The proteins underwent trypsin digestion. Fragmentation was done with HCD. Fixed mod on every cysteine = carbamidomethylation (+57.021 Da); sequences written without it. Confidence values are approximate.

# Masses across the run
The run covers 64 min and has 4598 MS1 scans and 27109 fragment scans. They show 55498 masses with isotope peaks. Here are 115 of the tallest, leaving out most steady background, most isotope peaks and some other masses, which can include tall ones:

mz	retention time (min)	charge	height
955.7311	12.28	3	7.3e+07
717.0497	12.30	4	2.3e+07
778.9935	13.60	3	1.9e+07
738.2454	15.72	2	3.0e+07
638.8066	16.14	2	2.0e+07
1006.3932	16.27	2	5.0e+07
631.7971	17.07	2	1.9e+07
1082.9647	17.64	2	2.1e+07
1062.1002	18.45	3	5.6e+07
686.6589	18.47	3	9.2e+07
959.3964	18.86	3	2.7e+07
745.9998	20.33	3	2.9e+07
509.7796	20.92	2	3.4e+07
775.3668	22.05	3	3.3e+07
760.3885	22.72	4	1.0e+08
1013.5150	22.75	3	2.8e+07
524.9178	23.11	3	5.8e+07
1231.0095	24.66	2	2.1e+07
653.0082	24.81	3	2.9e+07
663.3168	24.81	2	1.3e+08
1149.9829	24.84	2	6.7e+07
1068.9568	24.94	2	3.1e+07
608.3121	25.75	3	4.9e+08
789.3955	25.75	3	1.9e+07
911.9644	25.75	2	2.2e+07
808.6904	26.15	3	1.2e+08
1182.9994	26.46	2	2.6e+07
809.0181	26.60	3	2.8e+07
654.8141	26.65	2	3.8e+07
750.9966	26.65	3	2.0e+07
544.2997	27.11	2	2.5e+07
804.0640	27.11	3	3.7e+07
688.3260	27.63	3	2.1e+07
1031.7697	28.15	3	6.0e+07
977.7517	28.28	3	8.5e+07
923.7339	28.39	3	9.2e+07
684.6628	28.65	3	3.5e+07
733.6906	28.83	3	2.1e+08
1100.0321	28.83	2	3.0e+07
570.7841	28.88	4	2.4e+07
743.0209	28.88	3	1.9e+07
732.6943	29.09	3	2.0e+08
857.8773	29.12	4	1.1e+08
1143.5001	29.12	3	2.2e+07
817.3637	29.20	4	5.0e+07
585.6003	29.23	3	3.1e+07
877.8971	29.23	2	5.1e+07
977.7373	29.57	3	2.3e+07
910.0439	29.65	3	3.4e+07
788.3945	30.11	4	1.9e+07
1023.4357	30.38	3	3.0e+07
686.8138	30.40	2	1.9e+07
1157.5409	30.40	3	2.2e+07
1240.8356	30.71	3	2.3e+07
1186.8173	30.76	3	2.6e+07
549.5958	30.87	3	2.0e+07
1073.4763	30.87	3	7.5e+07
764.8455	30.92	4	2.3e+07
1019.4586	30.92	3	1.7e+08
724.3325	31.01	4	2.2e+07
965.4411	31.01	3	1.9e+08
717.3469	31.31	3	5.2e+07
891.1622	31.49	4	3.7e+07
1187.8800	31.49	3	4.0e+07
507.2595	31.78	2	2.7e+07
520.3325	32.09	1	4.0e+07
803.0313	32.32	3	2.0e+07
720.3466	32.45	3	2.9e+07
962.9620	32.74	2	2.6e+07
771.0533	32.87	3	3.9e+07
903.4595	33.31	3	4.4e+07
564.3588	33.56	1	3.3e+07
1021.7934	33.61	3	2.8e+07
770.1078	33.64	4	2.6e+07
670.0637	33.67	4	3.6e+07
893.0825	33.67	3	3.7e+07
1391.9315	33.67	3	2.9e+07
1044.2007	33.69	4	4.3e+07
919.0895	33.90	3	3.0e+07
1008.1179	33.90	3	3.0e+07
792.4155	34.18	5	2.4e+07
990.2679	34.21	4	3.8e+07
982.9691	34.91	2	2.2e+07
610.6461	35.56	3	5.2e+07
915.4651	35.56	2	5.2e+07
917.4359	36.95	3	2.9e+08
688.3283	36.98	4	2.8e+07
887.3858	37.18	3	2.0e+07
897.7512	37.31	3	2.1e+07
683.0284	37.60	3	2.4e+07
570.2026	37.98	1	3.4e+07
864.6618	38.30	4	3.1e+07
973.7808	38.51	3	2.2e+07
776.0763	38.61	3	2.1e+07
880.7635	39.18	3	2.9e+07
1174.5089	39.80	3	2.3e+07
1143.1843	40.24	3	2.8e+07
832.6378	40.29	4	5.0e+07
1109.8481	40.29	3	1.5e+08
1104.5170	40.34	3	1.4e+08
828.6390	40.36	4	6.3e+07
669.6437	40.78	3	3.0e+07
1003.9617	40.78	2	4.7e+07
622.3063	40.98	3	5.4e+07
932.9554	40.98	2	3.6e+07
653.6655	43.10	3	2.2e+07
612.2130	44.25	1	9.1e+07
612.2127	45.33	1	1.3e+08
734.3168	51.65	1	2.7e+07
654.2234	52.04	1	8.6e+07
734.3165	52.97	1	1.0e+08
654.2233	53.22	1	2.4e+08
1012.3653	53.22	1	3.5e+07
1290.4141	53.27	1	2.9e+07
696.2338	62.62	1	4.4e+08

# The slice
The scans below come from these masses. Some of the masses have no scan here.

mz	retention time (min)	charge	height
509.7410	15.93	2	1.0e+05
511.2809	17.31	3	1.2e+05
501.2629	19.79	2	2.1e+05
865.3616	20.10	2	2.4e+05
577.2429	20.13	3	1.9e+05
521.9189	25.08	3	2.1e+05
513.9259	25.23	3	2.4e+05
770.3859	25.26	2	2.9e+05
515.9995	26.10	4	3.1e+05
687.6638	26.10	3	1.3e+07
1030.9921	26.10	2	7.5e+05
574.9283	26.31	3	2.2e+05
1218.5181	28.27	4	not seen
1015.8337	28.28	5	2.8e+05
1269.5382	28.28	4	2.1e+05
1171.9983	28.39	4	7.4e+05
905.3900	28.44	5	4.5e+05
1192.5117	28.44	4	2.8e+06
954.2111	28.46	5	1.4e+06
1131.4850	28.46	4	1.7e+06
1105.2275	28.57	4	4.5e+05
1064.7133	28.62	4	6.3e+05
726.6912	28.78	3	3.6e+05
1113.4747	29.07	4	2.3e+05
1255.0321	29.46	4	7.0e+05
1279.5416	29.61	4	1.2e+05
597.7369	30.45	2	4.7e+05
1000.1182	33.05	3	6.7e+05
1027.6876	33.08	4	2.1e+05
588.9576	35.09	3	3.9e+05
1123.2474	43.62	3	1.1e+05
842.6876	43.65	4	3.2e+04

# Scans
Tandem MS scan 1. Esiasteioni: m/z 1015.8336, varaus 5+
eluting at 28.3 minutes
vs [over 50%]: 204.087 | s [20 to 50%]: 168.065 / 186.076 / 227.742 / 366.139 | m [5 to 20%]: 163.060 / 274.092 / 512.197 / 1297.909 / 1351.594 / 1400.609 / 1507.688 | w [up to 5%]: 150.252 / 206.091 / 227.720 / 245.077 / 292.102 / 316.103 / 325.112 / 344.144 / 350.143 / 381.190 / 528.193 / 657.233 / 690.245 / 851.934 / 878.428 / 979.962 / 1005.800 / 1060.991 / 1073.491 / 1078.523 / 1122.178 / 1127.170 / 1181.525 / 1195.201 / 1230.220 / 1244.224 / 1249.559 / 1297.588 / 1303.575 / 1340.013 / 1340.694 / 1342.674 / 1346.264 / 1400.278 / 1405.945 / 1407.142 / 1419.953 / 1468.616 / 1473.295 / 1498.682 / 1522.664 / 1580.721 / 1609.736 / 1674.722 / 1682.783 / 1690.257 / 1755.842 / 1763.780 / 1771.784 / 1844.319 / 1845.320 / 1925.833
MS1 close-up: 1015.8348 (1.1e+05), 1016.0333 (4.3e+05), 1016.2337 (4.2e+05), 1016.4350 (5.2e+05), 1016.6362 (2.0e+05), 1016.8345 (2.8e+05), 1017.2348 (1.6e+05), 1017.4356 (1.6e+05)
Plausible peptides:
1. EDVVFTCQVEHDSQPAITEN(HexNAc5Hex5Fuc1NeuAc1)HTVR via the M+1 peak (highly likely, 90%)
Ions assigned:
- HexNAc-2H2O oxonium, 168.065
- HexNAc-H2O oxonium, 186.076
- HexNAc oxonium, 204.087
- b2, 245.077
- NeuAc-H2O oxonium, 274.092
- NeuAc oxonium, 292.102
- b3, 344.144
- HexHexNAc oxonium, 366.139
- HexHexNAcFuc oxonium, 512.197
- Hex2HexNAc oxonium, 528.193
- HexHexNAcNeuAc oxonium, 657.233
- y18^2+, 1060.991
- Y3^3+, 1127.170
- Y1^2+, 1507.688
- Y1+Fuc^2+, 1580.721
- b14, 1674.722
- Y3^2+, 1690.257

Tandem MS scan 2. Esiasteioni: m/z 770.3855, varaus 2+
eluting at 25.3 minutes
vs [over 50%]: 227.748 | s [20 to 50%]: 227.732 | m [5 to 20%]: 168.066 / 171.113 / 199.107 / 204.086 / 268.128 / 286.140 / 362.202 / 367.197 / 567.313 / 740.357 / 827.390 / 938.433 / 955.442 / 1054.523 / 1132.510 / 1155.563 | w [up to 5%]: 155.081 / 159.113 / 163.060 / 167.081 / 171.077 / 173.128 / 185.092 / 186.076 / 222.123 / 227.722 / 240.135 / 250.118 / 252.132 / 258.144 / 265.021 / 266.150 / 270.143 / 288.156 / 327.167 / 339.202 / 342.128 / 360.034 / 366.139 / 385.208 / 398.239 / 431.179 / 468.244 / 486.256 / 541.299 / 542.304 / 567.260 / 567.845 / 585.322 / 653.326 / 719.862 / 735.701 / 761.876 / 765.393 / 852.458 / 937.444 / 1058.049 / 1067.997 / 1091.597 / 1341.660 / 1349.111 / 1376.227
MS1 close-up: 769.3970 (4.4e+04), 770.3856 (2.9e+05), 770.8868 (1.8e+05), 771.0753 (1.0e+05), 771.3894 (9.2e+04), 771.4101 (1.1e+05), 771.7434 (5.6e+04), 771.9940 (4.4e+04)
Plausible peptides:
1. TPSVTVQSSGSFSQK (almost certain, 99%)
Ions assigned:
- a2, 171.113
- b2, 199.107
- a3, 258.144
- b3-18, 268.128
- int. SVT-18, 270.143
- b3, 286.140
- int. SVT, 288.156
- y3, 362.202
- b4-18, 367.197
- b4, 385.208
- b5-18, 468.244
- b5, 486.256
- b6-18, 567.313
- b6, 585.322
- y6, 653.326
- y14^2+, 719.862
- y7, 740.357
- parent-17^2+, 761.876
- y8, 827.390
- y9-18, 937.444
- y9, 955.442
- y10, 1054.523
- y11, 1155.563
- y13, 1341.660

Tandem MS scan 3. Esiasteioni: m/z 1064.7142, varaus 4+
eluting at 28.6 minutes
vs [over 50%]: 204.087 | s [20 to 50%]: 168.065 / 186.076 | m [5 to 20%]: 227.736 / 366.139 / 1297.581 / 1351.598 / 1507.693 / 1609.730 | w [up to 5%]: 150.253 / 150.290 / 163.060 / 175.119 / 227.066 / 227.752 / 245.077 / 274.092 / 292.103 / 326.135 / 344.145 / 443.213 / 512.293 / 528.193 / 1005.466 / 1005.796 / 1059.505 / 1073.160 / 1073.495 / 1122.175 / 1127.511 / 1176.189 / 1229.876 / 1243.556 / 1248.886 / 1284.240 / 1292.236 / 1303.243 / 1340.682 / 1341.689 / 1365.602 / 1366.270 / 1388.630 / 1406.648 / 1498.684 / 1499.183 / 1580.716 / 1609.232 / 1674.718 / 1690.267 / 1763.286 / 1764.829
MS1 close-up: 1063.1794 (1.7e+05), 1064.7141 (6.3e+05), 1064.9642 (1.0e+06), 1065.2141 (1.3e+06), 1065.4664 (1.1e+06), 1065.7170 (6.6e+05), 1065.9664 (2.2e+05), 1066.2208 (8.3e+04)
Plausible peptides:
1. EDVVFTCQVEHDSQPAITENHTVR, glycosylated (about 1445 Da of glycan, composition uncertain) (highly likely, 90%)
Ions assigned:
- HexNAc-2H2O oxonium, 168.065
- y1, 175.119
- HexNAc-H2O oxonium, 186.076
- HexNAc oxonium, 204.087
- b2-18, 227.066
- b2, 245.077
- b3-18, 326.135
- b3, 344.145
- HexHexNAc oxonium, 366.139
- b4, 443.213
- y4, 512.293
- Hex2HexNAc oxonium, 528.193
- Y1^3+, 1005.466
- Y1^3+ M+1, 1005.796
- Y2^3+, 1073.160
- Y2^3+ M+1, 1073.495
- Y1^2+, 1507.693
- Y1+Fuc^2+, 1580.716
- Y2^2+, 1609.232
- Y2^2+ M+1, 1609.730
- b14, 1674.718
- Y3^2+, 1690.267

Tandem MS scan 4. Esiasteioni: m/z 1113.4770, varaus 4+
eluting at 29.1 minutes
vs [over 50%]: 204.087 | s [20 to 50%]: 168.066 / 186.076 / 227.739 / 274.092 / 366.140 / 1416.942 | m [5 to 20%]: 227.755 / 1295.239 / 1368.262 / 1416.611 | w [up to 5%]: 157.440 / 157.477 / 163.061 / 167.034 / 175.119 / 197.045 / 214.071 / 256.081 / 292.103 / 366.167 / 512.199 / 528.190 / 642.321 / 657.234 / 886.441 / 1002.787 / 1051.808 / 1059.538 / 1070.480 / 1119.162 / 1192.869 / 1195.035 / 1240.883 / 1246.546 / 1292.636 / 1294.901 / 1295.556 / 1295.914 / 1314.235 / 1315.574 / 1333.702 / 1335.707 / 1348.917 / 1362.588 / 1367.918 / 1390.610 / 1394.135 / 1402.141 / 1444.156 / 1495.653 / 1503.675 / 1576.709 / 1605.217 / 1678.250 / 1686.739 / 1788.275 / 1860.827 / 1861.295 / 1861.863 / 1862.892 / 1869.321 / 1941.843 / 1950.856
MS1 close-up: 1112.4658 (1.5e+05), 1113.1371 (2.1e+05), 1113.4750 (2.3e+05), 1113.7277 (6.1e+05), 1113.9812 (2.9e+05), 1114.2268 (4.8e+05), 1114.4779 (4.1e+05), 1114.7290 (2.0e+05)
Plausible peptides: unassigned

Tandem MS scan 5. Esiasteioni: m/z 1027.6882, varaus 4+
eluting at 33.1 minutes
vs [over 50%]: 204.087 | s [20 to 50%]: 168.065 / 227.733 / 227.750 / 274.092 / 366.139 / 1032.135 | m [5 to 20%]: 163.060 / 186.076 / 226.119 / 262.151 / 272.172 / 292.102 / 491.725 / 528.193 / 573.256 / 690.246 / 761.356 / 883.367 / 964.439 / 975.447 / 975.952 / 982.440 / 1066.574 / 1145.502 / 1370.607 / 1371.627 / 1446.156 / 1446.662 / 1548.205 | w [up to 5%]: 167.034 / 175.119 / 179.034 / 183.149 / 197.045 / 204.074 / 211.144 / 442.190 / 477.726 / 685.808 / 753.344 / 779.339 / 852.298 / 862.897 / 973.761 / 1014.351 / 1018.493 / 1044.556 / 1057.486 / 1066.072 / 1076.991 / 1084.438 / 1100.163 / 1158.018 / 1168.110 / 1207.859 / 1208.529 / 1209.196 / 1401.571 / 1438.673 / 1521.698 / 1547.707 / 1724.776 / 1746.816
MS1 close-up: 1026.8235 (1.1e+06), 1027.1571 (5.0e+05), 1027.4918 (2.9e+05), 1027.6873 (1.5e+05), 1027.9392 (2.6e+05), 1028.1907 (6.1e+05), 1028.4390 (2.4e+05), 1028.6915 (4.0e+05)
Plausible peptides:
1. MPSHASTGNVYPQPLLNSSMCLEDSR with an N-glycan of about 1216 Da, composition not settled (highly likely, 90%)
Ions assigned:
- HexNAc-2H2O oxonium, 168.065
- y1, 175.119
- int. PL-28, 183.149
- HexNAc-H2O oxonium, 186.076
- HexNAc oxonium, 204.087
- int. PL, 211.144
- int. PQ, 226.119
- y2, 262.151
- HexHexNAc oxonium, 366.139
- b9^2+, 442.190
- b10^2+, 491.725
- Hex2HexNAc oxonium, 528.193
- b11^2+, 573.256
- b13^2+, 685.808
- y13^2+, 761.356
- y6, 779.339
- b9, 883.367
- b10-18, 964.439
- b10, 982.440
- Y1^3+, 1032.135
- y9, 1084.438
- b11, 1145.502
- Y4^3+, 1207.859
- b13, 1370.607
- y25-18^2+, 1371.627
- Y0^2+, 1446.156
- Y0^2+ M+1, 1446.662
- y13, 1521.698
- Y1^2+, 1547.707
- Y1^2+ M+1, 1548.205
- y15, 1746.816

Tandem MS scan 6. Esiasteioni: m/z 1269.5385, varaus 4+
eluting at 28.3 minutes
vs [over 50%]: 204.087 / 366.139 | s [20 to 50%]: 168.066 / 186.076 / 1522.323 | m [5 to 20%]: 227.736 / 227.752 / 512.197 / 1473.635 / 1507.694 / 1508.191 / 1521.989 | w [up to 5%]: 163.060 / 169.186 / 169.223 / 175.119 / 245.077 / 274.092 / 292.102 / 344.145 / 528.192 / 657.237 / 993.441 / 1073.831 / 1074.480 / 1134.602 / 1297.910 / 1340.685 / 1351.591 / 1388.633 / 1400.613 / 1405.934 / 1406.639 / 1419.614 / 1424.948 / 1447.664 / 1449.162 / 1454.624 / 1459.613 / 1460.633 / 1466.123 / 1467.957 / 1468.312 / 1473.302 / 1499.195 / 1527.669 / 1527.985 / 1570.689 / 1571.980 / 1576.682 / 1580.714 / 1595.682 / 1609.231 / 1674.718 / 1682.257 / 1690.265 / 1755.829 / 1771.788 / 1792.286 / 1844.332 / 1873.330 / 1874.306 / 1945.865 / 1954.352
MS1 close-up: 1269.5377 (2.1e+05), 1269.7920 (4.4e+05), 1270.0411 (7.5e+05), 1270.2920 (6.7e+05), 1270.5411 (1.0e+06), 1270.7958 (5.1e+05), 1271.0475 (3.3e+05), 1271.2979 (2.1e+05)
Plausible peptides:
1. EDVVFTCQVEHDSQPAITEN(HexNAc5Hex5Fuc1NeuAc1)HTVR via the M+1 peak (highly likely, 90%)
Ions assigned:
- HexNAc-2H2O oxonium, 168.066
- y1, 175.119
- HexNAc-H2O oxonium, 186.076
- HexNAc oxonium, 204.087
- b2, 245.077
- NeuAc-H2O oxonium, 274.092
- NeuAc oxonium, 292.102
- b3, 344.145
- HexHexNAc oxonium, 366.139
- HexHexNAcFuc oxonium, 512.197
- Hex2HexNAc oxonium, 528.192
- HexHexNAcNeuAc oxonium, 657.237
- b12, 1459.613
- Y1^2+, 1507.694
- Y1^2+ M+1, 1508.191
- Y1+Fuc^2+, 1580.714
- Y2^2+, 1609.231
- b14, 1674.718
- Y2+Fuc^2+, 1682.257
- Y3^2+, 1690.265

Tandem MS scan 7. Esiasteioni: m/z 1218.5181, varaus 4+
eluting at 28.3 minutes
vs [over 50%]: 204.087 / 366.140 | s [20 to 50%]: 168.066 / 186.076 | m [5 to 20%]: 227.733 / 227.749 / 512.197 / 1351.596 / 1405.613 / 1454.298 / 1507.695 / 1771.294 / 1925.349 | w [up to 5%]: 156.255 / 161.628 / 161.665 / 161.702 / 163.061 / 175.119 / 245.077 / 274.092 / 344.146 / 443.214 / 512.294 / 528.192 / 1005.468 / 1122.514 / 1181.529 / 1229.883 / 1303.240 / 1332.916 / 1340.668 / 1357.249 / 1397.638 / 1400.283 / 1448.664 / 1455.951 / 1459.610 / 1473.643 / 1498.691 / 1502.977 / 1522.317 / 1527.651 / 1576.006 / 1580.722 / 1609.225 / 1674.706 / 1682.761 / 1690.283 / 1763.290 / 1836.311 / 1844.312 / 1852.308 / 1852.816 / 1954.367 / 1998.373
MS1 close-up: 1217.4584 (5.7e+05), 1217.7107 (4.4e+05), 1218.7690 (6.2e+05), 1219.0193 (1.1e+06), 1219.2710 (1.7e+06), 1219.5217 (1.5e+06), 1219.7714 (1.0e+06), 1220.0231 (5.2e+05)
Plausible peptides:
1. EDVVFTCQVEHDSQPAITENHTVR carrying about 2060 Da of N-glycan of unsettled composition (highly likely, 90%)
Ions assigned:
- HexNAc-2H2O oxonium, 168.066
- y1, 175.119
- HexNAc-H2O oxonium, 186.076
- HexNAc oxonium, 204.087
- b2, 245.077
- NeuAc-H2O oxonium, 274.092
- b3, 344.146
- HexHexNAc oxonium, 366.140
- b4, 443.214
- HexHexNAcFuc oxonium, 512.197
- y4, 512.294
- Hex2HexNAc oxonium, 528.192
- Y1^3+, 1005.468
- b12, 1459.610
- Y1^2+, 1507.695
- Y1+Fuc^2+, 1580.722
- Y2^2+, 1609.225
- b14, 1674.706
- Y4^2+, 1771.294
- Y5^2+, 1852.308
- Y5^2+ M+1, 1852.816

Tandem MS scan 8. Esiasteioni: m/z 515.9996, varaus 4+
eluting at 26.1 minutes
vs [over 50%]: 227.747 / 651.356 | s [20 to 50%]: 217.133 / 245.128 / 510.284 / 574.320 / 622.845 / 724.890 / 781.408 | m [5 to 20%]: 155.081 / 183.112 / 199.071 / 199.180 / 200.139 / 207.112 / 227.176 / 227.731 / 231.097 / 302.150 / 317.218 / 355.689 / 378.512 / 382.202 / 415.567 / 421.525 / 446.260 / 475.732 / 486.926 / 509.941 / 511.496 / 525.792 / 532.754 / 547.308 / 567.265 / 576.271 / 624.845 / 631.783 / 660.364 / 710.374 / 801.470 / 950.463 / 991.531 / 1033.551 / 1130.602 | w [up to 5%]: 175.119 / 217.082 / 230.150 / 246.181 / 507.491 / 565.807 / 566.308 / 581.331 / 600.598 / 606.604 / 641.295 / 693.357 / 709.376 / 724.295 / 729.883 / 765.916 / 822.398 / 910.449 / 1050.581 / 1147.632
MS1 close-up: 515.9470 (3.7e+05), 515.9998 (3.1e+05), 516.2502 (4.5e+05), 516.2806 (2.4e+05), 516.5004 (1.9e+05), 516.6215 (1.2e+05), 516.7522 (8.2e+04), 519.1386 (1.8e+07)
Plausible peptides:
1. LLEAHEEQNSEAYTEAVK (almost certain, 99%)
Ions assigned:
- a2, 199.180
- b2, 227.176
- y2, 246.181
- y3, 317.218
- y6^2+, 355.689
- y7-18^2+, 382.202
- y4, 446.260
- b8^2+, 475.732
- parent-18^4+, 511.496
- b9^2+, 532.754
- y5, 547.308
- b10-18^2+, 567.265
- b10^2+, 576.271
- b11-18^2+, 631.783
- b6, 693.357
- y6, 710.374
- y7, 781.408
- b7, 822.398
- y8, 910.449
- b8, 950.463

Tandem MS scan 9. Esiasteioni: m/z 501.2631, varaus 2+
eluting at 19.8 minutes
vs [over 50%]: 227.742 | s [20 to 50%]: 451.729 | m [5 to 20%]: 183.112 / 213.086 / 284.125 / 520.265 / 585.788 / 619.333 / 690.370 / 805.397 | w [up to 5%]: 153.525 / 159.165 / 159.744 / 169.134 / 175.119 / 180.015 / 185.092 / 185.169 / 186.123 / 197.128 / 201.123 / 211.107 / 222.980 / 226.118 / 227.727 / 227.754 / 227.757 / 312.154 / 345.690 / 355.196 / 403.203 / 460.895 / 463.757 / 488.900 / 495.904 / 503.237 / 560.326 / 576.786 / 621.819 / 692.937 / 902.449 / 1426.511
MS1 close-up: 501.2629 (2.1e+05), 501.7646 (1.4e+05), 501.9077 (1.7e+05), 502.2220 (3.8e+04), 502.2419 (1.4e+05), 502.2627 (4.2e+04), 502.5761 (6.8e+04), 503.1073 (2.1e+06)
Plausible peptides:
1. VPDAVGKCR (almost certain, 99%)
Ions assigned:
- a2, 169.134
- y1, 175.119
- b2, 197.128
- int. PDA, 284.125
- b3, 312.154
- y6^2+, 345.690
- y7^2+, 403.203
- y8^2+, 451.729
- y4-17, 503.237
- y4, 520.265
- y5, 619.333
- y6, 690.370
- y7, 805.397
- y8, 902.449

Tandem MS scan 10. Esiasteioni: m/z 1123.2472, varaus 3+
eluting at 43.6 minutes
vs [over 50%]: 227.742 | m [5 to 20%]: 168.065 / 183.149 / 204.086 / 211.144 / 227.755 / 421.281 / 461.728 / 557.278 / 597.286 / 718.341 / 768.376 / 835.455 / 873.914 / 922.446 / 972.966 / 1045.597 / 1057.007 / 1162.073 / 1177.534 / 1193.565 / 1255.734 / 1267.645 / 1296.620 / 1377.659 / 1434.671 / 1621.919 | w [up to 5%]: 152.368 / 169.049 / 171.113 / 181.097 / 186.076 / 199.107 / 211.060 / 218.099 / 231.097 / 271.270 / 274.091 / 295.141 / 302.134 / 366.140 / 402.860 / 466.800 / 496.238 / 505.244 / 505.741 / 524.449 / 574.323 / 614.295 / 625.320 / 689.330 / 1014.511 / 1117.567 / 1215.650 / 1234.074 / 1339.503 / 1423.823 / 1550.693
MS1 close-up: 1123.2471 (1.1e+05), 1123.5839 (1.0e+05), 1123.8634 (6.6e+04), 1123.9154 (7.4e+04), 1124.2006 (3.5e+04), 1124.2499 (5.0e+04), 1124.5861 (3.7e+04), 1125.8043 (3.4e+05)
Plausible peptides:
1. SEPTPLPLPLPLPAPTPSQGPSPSSPGPGGPGGGGGR (highly likely, 90%)
Ions assigned:
- int. PLPL, 421.281
- y12^2+, 461.728
- y13-18^2+, 496.238
- y13^2+, 505.244
- y13^2+ M+1, 505.741
- y7, 557.278
- y15^2+, 597.286
- y8, 614.295
- b6, 625.320
- y17^2+, 689.330
- y10, 768.376
- b8, 835.455
- y21^2+, 873.914
- y12, 922.446
- y23^2+, 972.966
- b10, 1045.597
- y25^2+, 1057.007
- parent-17^3+, 1117.567
- y27^2+, 1162.073
- y15, 1193.565
- b12, 1255.734
- y17, 1377.659
- b14, 1423.823
- y18, 1434.671
- b16, 1621.919

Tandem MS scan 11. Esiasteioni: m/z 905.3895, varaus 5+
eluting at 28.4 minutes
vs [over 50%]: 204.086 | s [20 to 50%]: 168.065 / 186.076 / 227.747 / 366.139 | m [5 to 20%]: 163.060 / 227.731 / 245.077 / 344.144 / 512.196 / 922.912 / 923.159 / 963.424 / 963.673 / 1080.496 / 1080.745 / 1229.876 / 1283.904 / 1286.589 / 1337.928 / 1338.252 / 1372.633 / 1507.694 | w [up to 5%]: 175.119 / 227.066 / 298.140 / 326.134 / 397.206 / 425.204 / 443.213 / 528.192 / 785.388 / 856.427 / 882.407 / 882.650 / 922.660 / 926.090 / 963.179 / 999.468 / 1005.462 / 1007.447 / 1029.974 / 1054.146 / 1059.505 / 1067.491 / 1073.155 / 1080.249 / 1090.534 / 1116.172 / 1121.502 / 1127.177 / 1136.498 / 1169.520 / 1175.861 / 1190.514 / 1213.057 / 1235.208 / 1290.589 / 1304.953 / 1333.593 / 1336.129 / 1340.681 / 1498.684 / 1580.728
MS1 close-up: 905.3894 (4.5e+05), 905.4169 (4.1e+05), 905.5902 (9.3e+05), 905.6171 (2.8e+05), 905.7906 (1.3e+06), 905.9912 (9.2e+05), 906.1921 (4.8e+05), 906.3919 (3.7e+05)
Plausible peptides:
1. EDVVFTCQVEHDSQPAITENHTVR, glycosylated (about 1712 Da of glycan, composition uncertain) (highly likely, 90%)
Ions assigned:
- HexNAc-2H2O oxonium, 168.065
- y1, 175.119
- HexNAc-H2O oxonium, 186.076
- HexNAc oxonium, 204.086
- b2-18, 227.066
- b2, 245.077
- b3-18, 326.134
- b3, 344.144
- HexHexNAc oxonium, 366.139
- b4-18, 425.204
- b4, 443.213
- HexHexNAcFuc oxonium, 512.196
- Hex2HexNAc oxonium, 528.192
- y7, 856.427
- Y1^3+, 1005.462
- Y1+Fuc^3+, 1054.146
- Y2^3+, 1073.155
- Y3^3+, 1127.177
- Y5^3+, 1235.208
- Y1^2+, 1507.694
- Y1+Fuc^2+, 1580.728

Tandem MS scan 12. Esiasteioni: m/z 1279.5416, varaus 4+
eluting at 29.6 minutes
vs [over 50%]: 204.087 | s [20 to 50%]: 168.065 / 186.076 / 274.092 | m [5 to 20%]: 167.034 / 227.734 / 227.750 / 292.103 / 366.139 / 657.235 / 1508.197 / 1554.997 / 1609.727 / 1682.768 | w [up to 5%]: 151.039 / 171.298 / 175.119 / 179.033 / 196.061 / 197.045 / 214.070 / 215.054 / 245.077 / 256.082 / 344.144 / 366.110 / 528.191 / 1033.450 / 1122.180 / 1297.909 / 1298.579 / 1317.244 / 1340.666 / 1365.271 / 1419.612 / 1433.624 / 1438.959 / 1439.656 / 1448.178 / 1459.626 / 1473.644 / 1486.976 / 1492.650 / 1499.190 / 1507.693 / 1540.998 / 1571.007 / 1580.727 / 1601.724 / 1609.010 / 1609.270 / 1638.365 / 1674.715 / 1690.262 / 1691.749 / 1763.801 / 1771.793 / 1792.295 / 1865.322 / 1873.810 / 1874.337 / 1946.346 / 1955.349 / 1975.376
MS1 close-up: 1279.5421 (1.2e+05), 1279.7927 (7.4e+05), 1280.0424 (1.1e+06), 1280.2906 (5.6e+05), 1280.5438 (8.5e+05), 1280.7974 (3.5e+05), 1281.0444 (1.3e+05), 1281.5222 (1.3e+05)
Plausible peptides:
1. EDVVFTCQVEHDSQPAITEN(HexNAc6Hex4Fuc1NeuAc1)HTVR (highly likely, 90%)
Ions assigned:
- HexNAc-2H2O oxonium, 168.065
- y1, 175.119
- HexNAc-H2O oxonium, 186.076
- HexNAc oxonium, 204.087
- b2, 245.077
- NeuAc-H2O oxonium, 274.092
- NeuAc oxonium, 292.103
- b3, 344.144
- HexHexNAc oxonium, 366.139
- Hex2HexNAc oxonium, 528.191
- HexHexNAcNeuAc oxonium, 657.235
- b12, 1459.626
- Y1^2+, 1507.693
- Y1^2+ M+1, 1508.197
- Y1+Fuc^2+, 1580.727
- b14, 1674.715
- Y3^2+, 1690.262
- b15, 1771.793

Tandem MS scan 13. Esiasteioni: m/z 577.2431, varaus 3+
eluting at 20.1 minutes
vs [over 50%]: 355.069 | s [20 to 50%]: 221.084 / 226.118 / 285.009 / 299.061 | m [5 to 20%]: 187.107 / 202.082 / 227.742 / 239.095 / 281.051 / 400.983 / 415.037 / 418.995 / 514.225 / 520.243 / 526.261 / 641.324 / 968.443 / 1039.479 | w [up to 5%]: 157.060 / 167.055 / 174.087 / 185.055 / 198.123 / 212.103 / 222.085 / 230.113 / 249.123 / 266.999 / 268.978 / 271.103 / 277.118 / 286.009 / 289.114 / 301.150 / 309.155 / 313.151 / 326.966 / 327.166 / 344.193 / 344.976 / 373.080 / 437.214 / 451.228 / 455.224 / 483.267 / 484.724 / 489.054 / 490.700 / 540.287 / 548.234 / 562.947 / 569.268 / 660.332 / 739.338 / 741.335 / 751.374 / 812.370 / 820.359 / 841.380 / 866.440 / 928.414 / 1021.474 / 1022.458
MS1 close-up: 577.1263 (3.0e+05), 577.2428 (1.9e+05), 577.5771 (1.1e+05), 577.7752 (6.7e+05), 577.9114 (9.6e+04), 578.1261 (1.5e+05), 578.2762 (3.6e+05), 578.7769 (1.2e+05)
Plausible peptides:
1. FEEAATTCCEQQQK (highly likely, 90%)
Ions assigned:
- a2, 249.123
- b2, 277.118
- y7^2+, 490.700
- a5, 520.243
- b5, 548.234
- y5, 660.332
- y6, 820.359
Another precursor seems to contribute: NSSPQPQTQAP, charge 2, m/z 577.78; its peaks: y2 187.107, b2 202.082, b3 289.114, b5 514.225, y6 641.324, b7 739.338, y8 866.440, b9 968.443, b10 1039.479

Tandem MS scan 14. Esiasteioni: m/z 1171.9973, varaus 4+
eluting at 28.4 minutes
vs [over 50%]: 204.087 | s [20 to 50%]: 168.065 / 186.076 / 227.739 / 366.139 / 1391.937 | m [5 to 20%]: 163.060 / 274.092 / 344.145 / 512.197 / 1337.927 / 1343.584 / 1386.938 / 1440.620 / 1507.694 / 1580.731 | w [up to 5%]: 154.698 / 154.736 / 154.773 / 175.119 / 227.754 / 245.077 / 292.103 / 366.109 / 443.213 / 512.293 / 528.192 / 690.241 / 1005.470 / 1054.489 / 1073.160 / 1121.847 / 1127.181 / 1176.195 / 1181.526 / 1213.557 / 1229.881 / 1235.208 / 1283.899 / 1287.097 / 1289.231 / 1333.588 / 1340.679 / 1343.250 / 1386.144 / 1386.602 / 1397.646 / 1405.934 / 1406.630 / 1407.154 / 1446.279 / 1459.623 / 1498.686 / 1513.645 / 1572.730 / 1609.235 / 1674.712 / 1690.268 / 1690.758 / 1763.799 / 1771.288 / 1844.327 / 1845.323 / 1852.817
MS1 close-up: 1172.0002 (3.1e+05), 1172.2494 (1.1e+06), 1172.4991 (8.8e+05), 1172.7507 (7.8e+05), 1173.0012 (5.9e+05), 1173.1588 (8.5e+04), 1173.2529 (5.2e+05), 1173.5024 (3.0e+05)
Plausible peptides:
1. EDVVFTCQVEHDSQPAITENHTVR with an N-glycan of about 1874 Da, composition not settled (highly likely, 90%)
Ions assigned:
- HexNAc-2H2O oxonium, 168.065
- y1, 175.119
- HexNAc-H2O oxonium, 186.076
- HexNAc oxonium, 204.087
- b2, 245.077
- b3, 344.145
- HexHexNAc oxonium, 366.139
- b4, 443.213
- HexHexNAcFuc oxonium, 512.197
- y4, 512.293
- Hex2HexNAc oxonium, 528.192
- Y1^3+, 1005.470
- Y2^3+, 1073.160
- Y2+Fuc^3+, 1121.847
- Y3^3+, 1127.181
- Y5^3+, 1235.208
- b12, 1459.623
- Y1^2+, 1507.694
- Y1+Fuc^2+, 1580.731
- Y2^2+, 1609.235
- b14, 1674.712
- Y3^2+, 1690.268
- Y3^2+ M+1, 1690.758
- Y4^2+, 1771.288

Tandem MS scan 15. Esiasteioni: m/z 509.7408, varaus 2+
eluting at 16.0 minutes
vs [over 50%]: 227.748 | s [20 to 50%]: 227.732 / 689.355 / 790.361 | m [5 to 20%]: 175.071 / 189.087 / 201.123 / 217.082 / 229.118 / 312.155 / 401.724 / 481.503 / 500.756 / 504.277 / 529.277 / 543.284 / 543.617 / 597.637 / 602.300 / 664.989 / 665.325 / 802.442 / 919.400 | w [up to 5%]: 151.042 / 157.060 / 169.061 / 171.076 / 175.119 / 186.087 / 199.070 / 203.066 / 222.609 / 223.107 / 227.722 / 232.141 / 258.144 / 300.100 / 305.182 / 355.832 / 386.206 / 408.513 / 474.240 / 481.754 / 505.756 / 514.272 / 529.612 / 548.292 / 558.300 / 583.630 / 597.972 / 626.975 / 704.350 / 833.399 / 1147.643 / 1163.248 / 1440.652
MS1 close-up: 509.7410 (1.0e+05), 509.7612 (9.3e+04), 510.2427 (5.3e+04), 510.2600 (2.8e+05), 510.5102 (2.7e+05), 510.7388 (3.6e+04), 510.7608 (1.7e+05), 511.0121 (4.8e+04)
Plausible peptides:
1. VEGMQNQGR (almost certain, 99%)
Ions assigned:
- y1, 175.119
- a2, 201.123
- b2, 229.118
- y2, 232.141
- a3, 258.144
- y4, 474.240
- y5, 602.300
- y7, 790.361
- y8, 919.400

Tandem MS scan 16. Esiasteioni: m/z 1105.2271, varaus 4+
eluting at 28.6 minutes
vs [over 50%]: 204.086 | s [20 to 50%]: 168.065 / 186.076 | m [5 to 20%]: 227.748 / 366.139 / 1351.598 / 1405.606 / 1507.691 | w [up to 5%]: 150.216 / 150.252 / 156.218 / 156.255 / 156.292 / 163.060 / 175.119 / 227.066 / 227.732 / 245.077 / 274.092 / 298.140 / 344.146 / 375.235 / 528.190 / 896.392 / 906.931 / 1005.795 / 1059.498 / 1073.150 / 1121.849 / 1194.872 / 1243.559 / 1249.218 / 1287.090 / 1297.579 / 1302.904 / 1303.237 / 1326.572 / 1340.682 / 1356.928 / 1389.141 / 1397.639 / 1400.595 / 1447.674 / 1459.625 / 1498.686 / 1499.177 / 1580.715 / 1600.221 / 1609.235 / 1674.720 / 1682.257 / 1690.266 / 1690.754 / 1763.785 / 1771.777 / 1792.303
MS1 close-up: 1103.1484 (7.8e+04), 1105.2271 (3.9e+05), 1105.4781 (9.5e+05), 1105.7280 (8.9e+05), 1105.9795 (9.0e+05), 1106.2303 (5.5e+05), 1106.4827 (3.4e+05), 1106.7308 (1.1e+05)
Plausible peptides:
1. EDVVFTCQVEHDSQPAITEN(HexNAc4Hex4Fuc1)HTVR (highly likely, 90%)
Ions assigned:
- HexNAc-2H2O oxonium, 168.065
- y1, 175.119
- HexNAc-H2O oxonium, 186.076
- HexNAc oxonium, 204.086
- b2-18, 227.066
- b2, 245.077
- b3, 344.146
- HexHexNAc oxonium, 366.139
- y3, 375.235
- Hex2HexNAc oxonium, 528.190
- Y2^3+, 1073.150
- Y2+Fuc^3+, 1121.849
- b11-18, 1326.572
- b12, 1459.625
- Y1^2+, 1507.691
- Y1+Fuc^2+, 1580.715
- Y2^2+, 1609.235
- b14, 1674.720
- Y2+Fuc^2+, 1682.257
- Y3^2+, 1690.266
- Y3^2+ M+1, 1690.754
- b15, 1771.777

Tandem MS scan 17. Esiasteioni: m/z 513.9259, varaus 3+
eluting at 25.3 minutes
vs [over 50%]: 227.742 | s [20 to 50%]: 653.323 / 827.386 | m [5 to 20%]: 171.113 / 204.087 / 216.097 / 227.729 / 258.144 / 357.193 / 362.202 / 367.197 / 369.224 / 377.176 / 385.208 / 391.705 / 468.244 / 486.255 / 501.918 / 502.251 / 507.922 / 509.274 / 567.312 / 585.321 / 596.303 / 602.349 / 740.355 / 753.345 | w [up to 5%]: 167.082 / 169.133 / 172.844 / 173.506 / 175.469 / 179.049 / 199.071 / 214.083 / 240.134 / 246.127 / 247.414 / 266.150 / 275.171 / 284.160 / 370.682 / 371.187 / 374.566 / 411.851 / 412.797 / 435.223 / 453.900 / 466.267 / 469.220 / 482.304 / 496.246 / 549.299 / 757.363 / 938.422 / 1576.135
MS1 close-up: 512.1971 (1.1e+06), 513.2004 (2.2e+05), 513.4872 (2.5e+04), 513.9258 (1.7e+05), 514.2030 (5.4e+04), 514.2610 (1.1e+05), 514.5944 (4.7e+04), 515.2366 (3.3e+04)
Same neutral mass as scan 2, at another charge and at about the same time. The peaks in common include that scan's b4, b5, b6, y3, y6, y7 and y8.
Plausible peptides:
1. TPSVTVQSSGSFSQK (almost certain, 99%)
Ions assigned:
- a2, 171.113
- int. QS, 216.097
- a3, 258.144
- int. PSV-18, 266.150
- y2, 275.171
- int. PSV, 284.160
- y3, 362.202
- b4-18, 367.197
- y7^2+, 370.682
- b4, 385.208
- b5-18, 468.244
- y9-18^2+, 469.220
- b5, 486.255
- parent-18^3+, 507.922
- y4, 509.274
- b6-18, 567.312
- b6, 585.321
- y5, 596.303
- y6, 653.323
- y7, 740.355
- y8, 827.386
- y9-17, 938.422

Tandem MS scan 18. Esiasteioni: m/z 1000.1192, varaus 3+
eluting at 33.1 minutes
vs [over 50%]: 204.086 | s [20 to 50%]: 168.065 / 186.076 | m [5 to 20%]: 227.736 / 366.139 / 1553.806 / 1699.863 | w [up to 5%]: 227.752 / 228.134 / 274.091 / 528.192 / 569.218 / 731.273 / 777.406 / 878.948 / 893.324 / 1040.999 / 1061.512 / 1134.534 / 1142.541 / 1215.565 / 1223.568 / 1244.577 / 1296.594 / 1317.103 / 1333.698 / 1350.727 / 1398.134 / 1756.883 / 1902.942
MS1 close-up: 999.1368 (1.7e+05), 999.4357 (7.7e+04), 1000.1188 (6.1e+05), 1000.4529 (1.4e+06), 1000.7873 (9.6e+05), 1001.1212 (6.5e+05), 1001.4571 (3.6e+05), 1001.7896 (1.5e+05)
Plausible peptides: unidentified

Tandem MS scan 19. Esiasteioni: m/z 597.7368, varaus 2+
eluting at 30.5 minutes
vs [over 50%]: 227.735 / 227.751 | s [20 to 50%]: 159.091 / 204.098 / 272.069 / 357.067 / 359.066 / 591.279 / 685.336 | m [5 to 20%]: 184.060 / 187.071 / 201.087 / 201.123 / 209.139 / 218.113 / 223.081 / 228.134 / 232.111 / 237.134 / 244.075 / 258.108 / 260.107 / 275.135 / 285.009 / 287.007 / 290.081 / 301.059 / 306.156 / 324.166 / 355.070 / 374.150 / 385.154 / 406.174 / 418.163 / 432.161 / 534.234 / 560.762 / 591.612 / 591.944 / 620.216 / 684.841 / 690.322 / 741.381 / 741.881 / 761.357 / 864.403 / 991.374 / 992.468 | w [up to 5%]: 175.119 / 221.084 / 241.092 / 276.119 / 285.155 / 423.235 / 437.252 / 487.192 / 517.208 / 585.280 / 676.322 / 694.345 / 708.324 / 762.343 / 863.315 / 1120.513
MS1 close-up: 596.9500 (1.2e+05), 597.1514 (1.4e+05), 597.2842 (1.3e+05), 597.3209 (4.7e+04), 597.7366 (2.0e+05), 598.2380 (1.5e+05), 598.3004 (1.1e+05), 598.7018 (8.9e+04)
Plausible peptides:
1. CVNMDGWQAN (more likely than not, 70%)
Ions assigned:
- imm(W), 159.091
- y2-17, 187.071
- y2, 204.098
- a2, 232.111
- b2, 260.107
- b3, 374.150
- b5, 620.216
- b7, 863.315
- b8, 991.374

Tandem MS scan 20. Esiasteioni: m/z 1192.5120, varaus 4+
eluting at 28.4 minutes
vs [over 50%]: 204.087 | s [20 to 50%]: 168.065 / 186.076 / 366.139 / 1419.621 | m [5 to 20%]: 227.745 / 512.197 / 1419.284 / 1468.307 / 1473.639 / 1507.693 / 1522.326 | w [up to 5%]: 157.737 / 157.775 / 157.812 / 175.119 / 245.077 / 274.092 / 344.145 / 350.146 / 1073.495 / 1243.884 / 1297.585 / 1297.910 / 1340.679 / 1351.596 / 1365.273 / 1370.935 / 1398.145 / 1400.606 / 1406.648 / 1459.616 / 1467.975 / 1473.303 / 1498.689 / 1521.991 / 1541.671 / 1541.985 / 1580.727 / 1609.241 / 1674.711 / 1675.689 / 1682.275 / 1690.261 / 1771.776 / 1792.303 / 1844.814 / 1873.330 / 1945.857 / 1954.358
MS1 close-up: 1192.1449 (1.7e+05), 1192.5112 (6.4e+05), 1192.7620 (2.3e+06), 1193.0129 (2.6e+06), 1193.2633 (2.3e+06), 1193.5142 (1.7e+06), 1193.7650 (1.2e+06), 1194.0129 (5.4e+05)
Plausible peptides:
1. EDVVFTCQVEHDSQPAITENHTVR plus an N-glycan near 1956 Da; its composition is open (highly likely, 90%)
Ions assigned:
- HexNAc-2H2O oxonium, 168.065
- y1, 175.119
- HexNAc-H2O oxonium, 186.076
- HexNAc oxonium, 204.087
- b2, 245.077
- b3, 344.145
- HexHexNAc oxonium, 366.139
- HexHexNAcFuc oxonium, 512.197
- b12, 1459.616
- Y1^2+, 1507.693
- Y1+Fuc^2+, 1580.727
- Y2^2+, 1609.241
- b14, 1674.711
- Y2+Fuc^2+, 1682.275
- Y3^2+, 1690.261
- b15, 1771.776

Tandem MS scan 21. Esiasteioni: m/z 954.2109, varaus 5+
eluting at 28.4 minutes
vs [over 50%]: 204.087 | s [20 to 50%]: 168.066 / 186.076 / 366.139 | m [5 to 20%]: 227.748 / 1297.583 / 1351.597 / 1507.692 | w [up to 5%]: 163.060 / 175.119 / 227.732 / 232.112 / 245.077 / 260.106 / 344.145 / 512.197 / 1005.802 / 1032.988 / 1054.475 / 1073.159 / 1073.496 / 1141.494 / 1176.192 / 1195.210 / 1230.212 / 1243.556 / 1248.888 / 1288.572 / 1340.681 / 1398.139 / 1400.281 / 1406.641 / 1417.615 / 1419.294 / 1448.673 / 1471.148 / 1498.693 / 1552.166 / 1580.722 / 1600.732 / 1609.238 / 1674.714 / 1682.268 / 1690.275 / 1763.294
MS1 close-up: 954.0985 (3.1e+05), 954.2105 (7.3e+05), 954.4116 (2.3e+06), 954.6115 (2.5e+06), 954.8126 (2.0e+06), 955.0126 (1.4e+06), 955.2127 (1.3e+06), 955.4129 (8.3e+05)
Plausible peptides: not identified

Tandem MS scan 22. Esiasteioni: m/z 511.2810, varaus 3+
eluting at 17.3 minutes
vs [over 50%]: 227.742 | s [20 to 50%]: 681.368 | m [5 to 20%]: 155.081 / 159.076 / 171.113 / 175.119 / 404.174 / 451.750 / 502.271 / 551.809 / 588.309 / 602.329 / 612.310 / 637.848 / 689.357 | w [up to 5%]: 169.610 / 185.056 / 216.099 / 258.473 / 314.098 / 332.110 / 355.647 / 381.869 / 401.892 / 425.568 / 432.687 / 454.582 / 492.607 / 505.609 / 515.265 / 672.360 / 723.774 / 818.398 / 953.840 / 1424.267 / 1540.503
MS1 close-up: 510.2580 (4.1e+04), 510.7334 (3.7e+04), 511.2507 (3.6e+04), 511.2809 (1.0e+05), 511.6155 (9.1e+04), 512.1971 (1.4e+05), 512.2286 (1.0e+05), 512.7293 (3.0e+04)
Plausible peptides:
1. GLSATVTGGQKGRGSR (highly likely, 90%)
Ions assigned:
- b2, 171.113
- y1, 175.119
- int. TGG, 216.099
- y13^3+, 425.568
- y9^2+, 451.750
- y14^3+, 454.582
- y10^2+, 502.271
- parent-17^3+, 505.609
- y5-17, 515.265
- y11^2+, 551.809
- y12^2+, 602.329
- y13^2+, 637.848
- y14-18^2+, 672.360
- y14^2+, 681.368

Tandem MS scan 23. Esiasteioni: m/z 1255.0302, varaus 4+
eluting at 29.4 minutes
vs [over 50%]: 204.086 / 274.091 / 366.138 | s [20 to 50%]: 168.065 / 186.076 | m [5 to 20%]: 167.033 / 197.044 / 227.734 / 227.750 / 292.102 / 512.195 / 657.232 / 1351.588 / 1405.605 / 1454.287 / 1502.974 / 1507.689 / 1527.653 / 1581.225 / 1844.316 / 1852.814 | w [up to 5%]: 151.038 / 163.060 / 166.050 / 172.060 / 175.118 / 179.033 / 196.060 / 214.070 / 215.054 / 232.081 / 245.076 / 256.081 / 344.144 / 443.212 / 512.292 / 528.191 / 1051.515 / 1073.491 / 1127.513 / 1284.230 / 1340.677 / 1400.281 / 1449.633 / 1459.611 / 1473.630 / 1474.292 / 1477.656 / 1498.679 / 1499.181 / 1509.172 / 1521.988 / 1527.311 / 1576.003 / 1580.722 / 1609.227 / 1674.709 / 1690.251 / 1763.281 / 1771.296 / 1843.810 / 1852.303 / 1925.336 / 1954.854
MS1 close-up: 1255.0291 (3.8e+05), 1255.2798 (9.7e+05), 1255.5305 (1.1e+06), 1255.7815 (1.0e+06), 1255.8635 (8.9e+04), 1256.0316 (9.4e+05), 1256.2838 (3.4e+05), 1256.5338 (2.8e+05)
Plausible peptides:
1. EDVVFTCQVEHDSQPAITENHTVR, glycosylated (about 2206 Da of glycan, composition uncertain) (highly likely, 90%)
Ions assigned:
- HexNAc-2H2O oxonium, 168.065
- y1, 175.118
- HexNAc-H2O oxonium, 186.076
- HexNAc oxonium, 204.086
- b2, 245.076
- NeuAc-H2O oxonium, 274.091
- NeuAc oxonium, 292.102
- b3, 344.144
- HexHexNAc oxonium, 366.138
- b4, 443.212
- HexHexNAcFuc oxonium, 512.195
- y4, 512.292
- Hex2HexNAc oxonium, 528.191
- HexHexNAcNeuAc oxonium, 657.232
- b12, 1459.611
- Y1^2+, 1507.689
- Y1+Fuc^2+, 1580.722
- Y1+Fuc^2+ M+1, 1581.225
- Y2^2+, 1609.227
- b14, 1674.709
- Y3^2+, 1690.251
- Y4^2+, 1771.296
- Y5^2+, 1852.303
- Y5^2+ M+1, 1852.814

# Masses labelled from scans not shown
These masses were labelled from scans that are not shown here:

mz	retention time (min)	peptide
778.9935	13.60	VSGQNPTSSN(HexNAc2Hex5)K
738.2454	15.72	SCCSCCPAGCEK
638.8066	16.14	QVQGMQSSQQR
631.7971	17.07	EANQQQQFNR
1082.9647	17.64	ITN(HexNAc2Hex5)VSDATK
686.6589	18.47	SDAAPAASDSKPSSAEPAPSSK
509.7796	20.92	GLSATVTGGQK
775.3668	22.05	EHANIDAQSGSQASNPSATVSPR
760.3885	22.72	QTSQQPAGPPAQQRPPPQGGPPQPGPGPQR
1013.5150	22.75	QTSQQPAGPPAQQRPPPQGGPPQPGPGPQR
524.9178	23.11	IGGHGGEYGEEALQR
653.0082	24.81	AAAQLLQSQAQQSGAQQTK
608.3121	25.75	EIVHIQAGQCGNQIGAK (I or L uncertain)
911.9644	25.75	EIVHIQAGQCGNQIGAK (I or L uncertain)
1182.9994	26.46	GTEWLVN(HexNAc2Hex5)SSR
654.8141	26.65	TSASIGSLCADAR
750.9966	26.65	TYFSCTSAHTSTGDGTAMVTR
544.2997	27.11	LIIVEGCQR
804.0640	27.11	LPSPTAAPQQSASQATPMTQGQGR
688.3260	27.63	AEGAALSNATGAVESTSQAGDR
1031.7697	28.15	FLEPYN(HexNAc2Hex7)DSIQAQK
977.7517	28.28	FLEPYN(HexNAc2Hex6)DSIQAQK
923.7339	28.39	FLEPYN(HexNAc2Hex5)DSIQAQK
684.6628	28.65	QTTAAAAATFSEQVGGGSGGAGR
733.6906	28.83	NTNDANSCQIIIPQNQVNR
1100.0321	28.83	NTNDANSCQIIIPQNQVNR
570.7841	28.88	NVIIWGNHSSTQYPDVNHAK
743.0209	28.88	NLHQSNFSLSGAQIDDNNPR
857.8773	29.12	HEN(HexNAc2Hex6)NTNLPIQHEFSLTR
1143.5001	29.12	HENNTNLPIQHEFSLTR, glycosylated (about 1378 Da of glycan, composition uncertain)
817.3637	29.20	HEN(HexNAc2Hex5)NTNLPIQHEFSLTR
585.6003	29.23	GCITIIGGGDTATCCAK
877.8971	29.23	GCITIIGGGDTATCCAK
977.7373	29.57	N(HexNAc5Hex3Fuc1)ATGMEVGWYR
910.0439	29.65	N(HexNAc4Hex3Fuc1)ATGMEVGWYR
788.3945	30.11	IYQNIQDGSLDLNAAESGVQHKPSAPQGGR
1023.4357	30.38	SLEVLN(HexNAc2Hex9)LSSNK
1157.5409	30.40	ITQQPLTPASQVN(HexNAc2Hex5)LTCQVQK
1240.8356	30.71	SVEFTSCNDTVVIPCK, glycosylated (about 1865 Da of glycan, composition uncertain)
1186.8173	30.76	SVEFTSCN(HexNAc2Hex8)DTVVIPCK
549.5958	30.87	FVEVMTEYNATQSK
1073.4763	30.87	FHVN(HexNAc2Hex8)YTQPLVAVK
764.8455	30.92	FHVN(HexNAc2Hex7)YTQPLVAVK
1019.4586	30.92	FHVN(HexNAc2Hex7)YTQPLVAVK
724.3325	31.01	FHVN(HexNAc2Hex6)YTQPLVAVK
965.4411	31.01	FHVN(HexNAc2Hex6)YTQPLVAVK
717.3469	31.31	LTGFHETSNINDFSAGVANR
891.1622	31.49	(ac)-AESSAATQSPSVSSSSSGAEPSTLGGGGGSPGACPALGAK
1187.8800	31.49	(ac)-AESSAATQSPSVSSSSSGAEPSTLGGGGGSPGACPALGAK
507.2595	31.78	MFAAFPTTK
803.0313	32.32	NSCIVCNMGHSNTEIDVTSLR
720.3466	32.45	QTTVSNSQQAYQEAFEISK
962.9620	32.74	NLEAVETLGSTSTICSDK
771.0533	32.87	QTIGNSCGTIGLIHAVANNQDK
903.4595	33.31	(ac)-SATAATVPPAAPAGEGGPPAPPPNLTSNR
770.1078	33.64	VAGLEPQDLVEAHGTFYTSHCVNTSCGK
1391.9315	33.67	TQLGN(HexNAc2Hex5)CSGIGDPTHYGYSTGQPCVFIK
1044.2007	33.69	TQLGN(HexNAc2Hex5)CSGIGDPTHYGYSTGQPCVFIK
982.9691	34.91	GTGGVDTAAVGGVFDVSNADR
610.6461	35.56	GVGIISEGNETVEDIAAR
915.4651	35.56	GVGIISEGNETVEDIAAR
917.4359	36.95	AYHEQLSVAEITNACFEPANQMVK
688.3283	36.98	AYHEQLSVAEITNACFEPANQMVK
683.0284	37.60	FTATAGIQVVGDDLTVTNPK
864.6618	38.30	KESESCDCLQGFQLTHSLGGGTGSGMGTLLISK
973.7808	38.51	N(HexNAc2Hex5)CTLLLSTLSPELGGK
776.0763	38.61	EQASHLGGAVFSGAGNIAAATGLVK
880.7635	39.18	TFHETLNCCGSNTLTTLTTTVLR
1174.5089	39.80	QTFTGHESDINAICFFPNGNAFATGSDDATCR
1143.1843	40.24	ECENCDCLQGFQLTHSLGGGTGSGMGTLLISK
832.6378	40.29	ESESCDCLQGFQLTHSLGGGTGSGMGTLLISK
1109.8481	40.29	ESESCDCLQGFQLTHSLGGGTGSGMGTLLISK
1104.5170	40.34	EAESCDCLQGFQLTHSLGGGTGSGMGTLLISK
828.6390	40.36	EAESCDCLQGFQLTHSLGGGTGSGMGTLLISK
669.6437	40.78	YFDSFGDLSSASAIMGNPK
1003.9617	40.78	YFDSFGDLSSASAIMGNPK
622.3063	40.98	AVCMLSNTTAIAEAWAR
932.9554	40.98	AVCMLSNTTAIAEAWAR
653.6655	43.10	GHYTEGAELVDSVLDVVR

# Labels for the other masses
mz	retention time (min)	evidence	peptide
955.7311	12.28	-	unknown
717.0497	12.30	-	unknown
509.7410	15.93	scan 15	VEGMQNQGR
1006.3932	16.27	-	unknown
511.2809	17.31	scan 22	GLSATVTGGQKGRGSR
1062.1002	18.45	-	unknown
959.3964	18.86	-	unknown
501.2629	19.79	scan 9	VPDAVGKCR
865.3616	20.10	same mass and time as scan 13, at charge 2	FEEAATTCCEQQQK
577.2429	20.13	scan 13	FEEAATTCCEQQQK
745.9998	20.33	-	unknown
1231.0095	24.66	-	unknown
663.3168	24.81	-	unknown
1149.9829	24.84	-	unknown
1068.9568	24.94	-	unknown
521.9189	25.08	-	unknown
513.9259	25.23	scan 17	TPSVTVQSSGSFSQK
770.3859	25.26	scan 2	TPSVTVQSSGSFSQK
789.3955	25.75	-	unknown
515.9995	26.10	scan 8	LLEAHEEQNSEAYTEAVK
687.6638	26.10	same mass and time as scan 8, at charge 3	LLEAHEEQNSEAYTEAVK
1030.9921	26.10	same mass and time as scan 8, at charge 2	LLEAHEEQNSEAYTEAVK
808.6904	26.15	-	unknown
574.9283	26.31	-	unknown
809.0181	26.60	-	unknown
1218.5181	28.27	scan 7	EDVVFTCQVEHDSQPAITENHTVR, glycosylated (about 2060 Da of glycan, composition uncertain)
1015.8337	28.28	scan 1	EDVVFTCQVEHDSQPAITEN(HexNAc5Hex5Fuc1NeuAc1)HTVR via the M+1 peak
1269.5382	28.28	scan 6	EDVVFTCQVEHDSQPAITEN(HexNAc5Hex5Fuc1NeuAc1)HTVR via the M+1 peak
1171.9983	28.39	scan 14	EDVVFTCQVEHDSQPAITENHTVR with an N-glycan of about 1874 Da, composition not settled
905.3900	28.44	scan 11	EDVVFTCQVEHDSQPAITENHTVR plus an N-glycan near 1712 Da; its composition is open
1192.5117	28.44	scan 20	EDVVFTCQVEHDSQPAITENHTVR carrying about 1956 Da of N-glycan of unsettled composition
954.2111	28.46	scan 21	unknown
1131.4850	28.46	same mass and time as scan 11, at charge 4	EDVVFTCQVEHDSQPAITENHTVR with an N-glycan of about 1712 Da, composition not settled
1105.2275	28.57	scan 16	EDVVFTCQVEHDSQPAITEN(HexNAc4Hex4Fuc1)HTVR
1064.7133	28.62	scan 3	EDVVFTCQVEHDSQPAITENHTVR carrying about 1445 Da of N-glycan of unsettled composition
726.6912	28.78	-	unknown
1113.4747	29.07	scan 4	unknown
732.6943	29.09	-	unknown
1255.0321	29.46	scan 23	EDVVFTCQVEHDSQPAITENHTVR, glycosylated (about 2206 Da of glycan, composition uncertain)
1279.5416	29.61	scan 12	EDVVFTCQVEHDSQPAITEN(HexNAc6Hex4Fuc1NeuAc1)HTVR
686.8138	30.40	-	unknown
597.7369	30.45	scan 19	CVNMDGWQAN (uncertain)
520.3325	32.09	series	probably an ethoxylated polymer, in a series with steps of C2H4O
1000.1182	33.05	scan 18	unknown
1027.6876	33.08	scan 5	MPSHASTGNVYPQPLLNSSMCLEDSR, glycosylated (about 1216 Da of glycan, composition uncertain)
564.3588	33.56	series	probably an ethoxylated polymer, in a series with steps of C2H4O
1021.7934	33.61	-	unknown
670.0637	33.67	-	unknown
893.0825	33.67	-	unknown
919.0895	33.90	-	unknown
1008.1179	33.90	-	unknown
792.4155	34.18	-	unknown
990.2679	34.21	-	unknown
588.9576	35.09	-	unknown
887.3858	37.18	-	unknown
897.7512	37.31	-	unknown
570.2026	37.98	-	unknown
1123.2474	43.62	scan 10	SEPTPLPLPLPLPAPTPSQGPSPSSPGPGGPGGGGGR
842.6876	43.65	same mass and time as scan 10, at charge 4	SEPTPLPLPLPLPAPTPSQGPSPSSPGPGGPGGGGGR
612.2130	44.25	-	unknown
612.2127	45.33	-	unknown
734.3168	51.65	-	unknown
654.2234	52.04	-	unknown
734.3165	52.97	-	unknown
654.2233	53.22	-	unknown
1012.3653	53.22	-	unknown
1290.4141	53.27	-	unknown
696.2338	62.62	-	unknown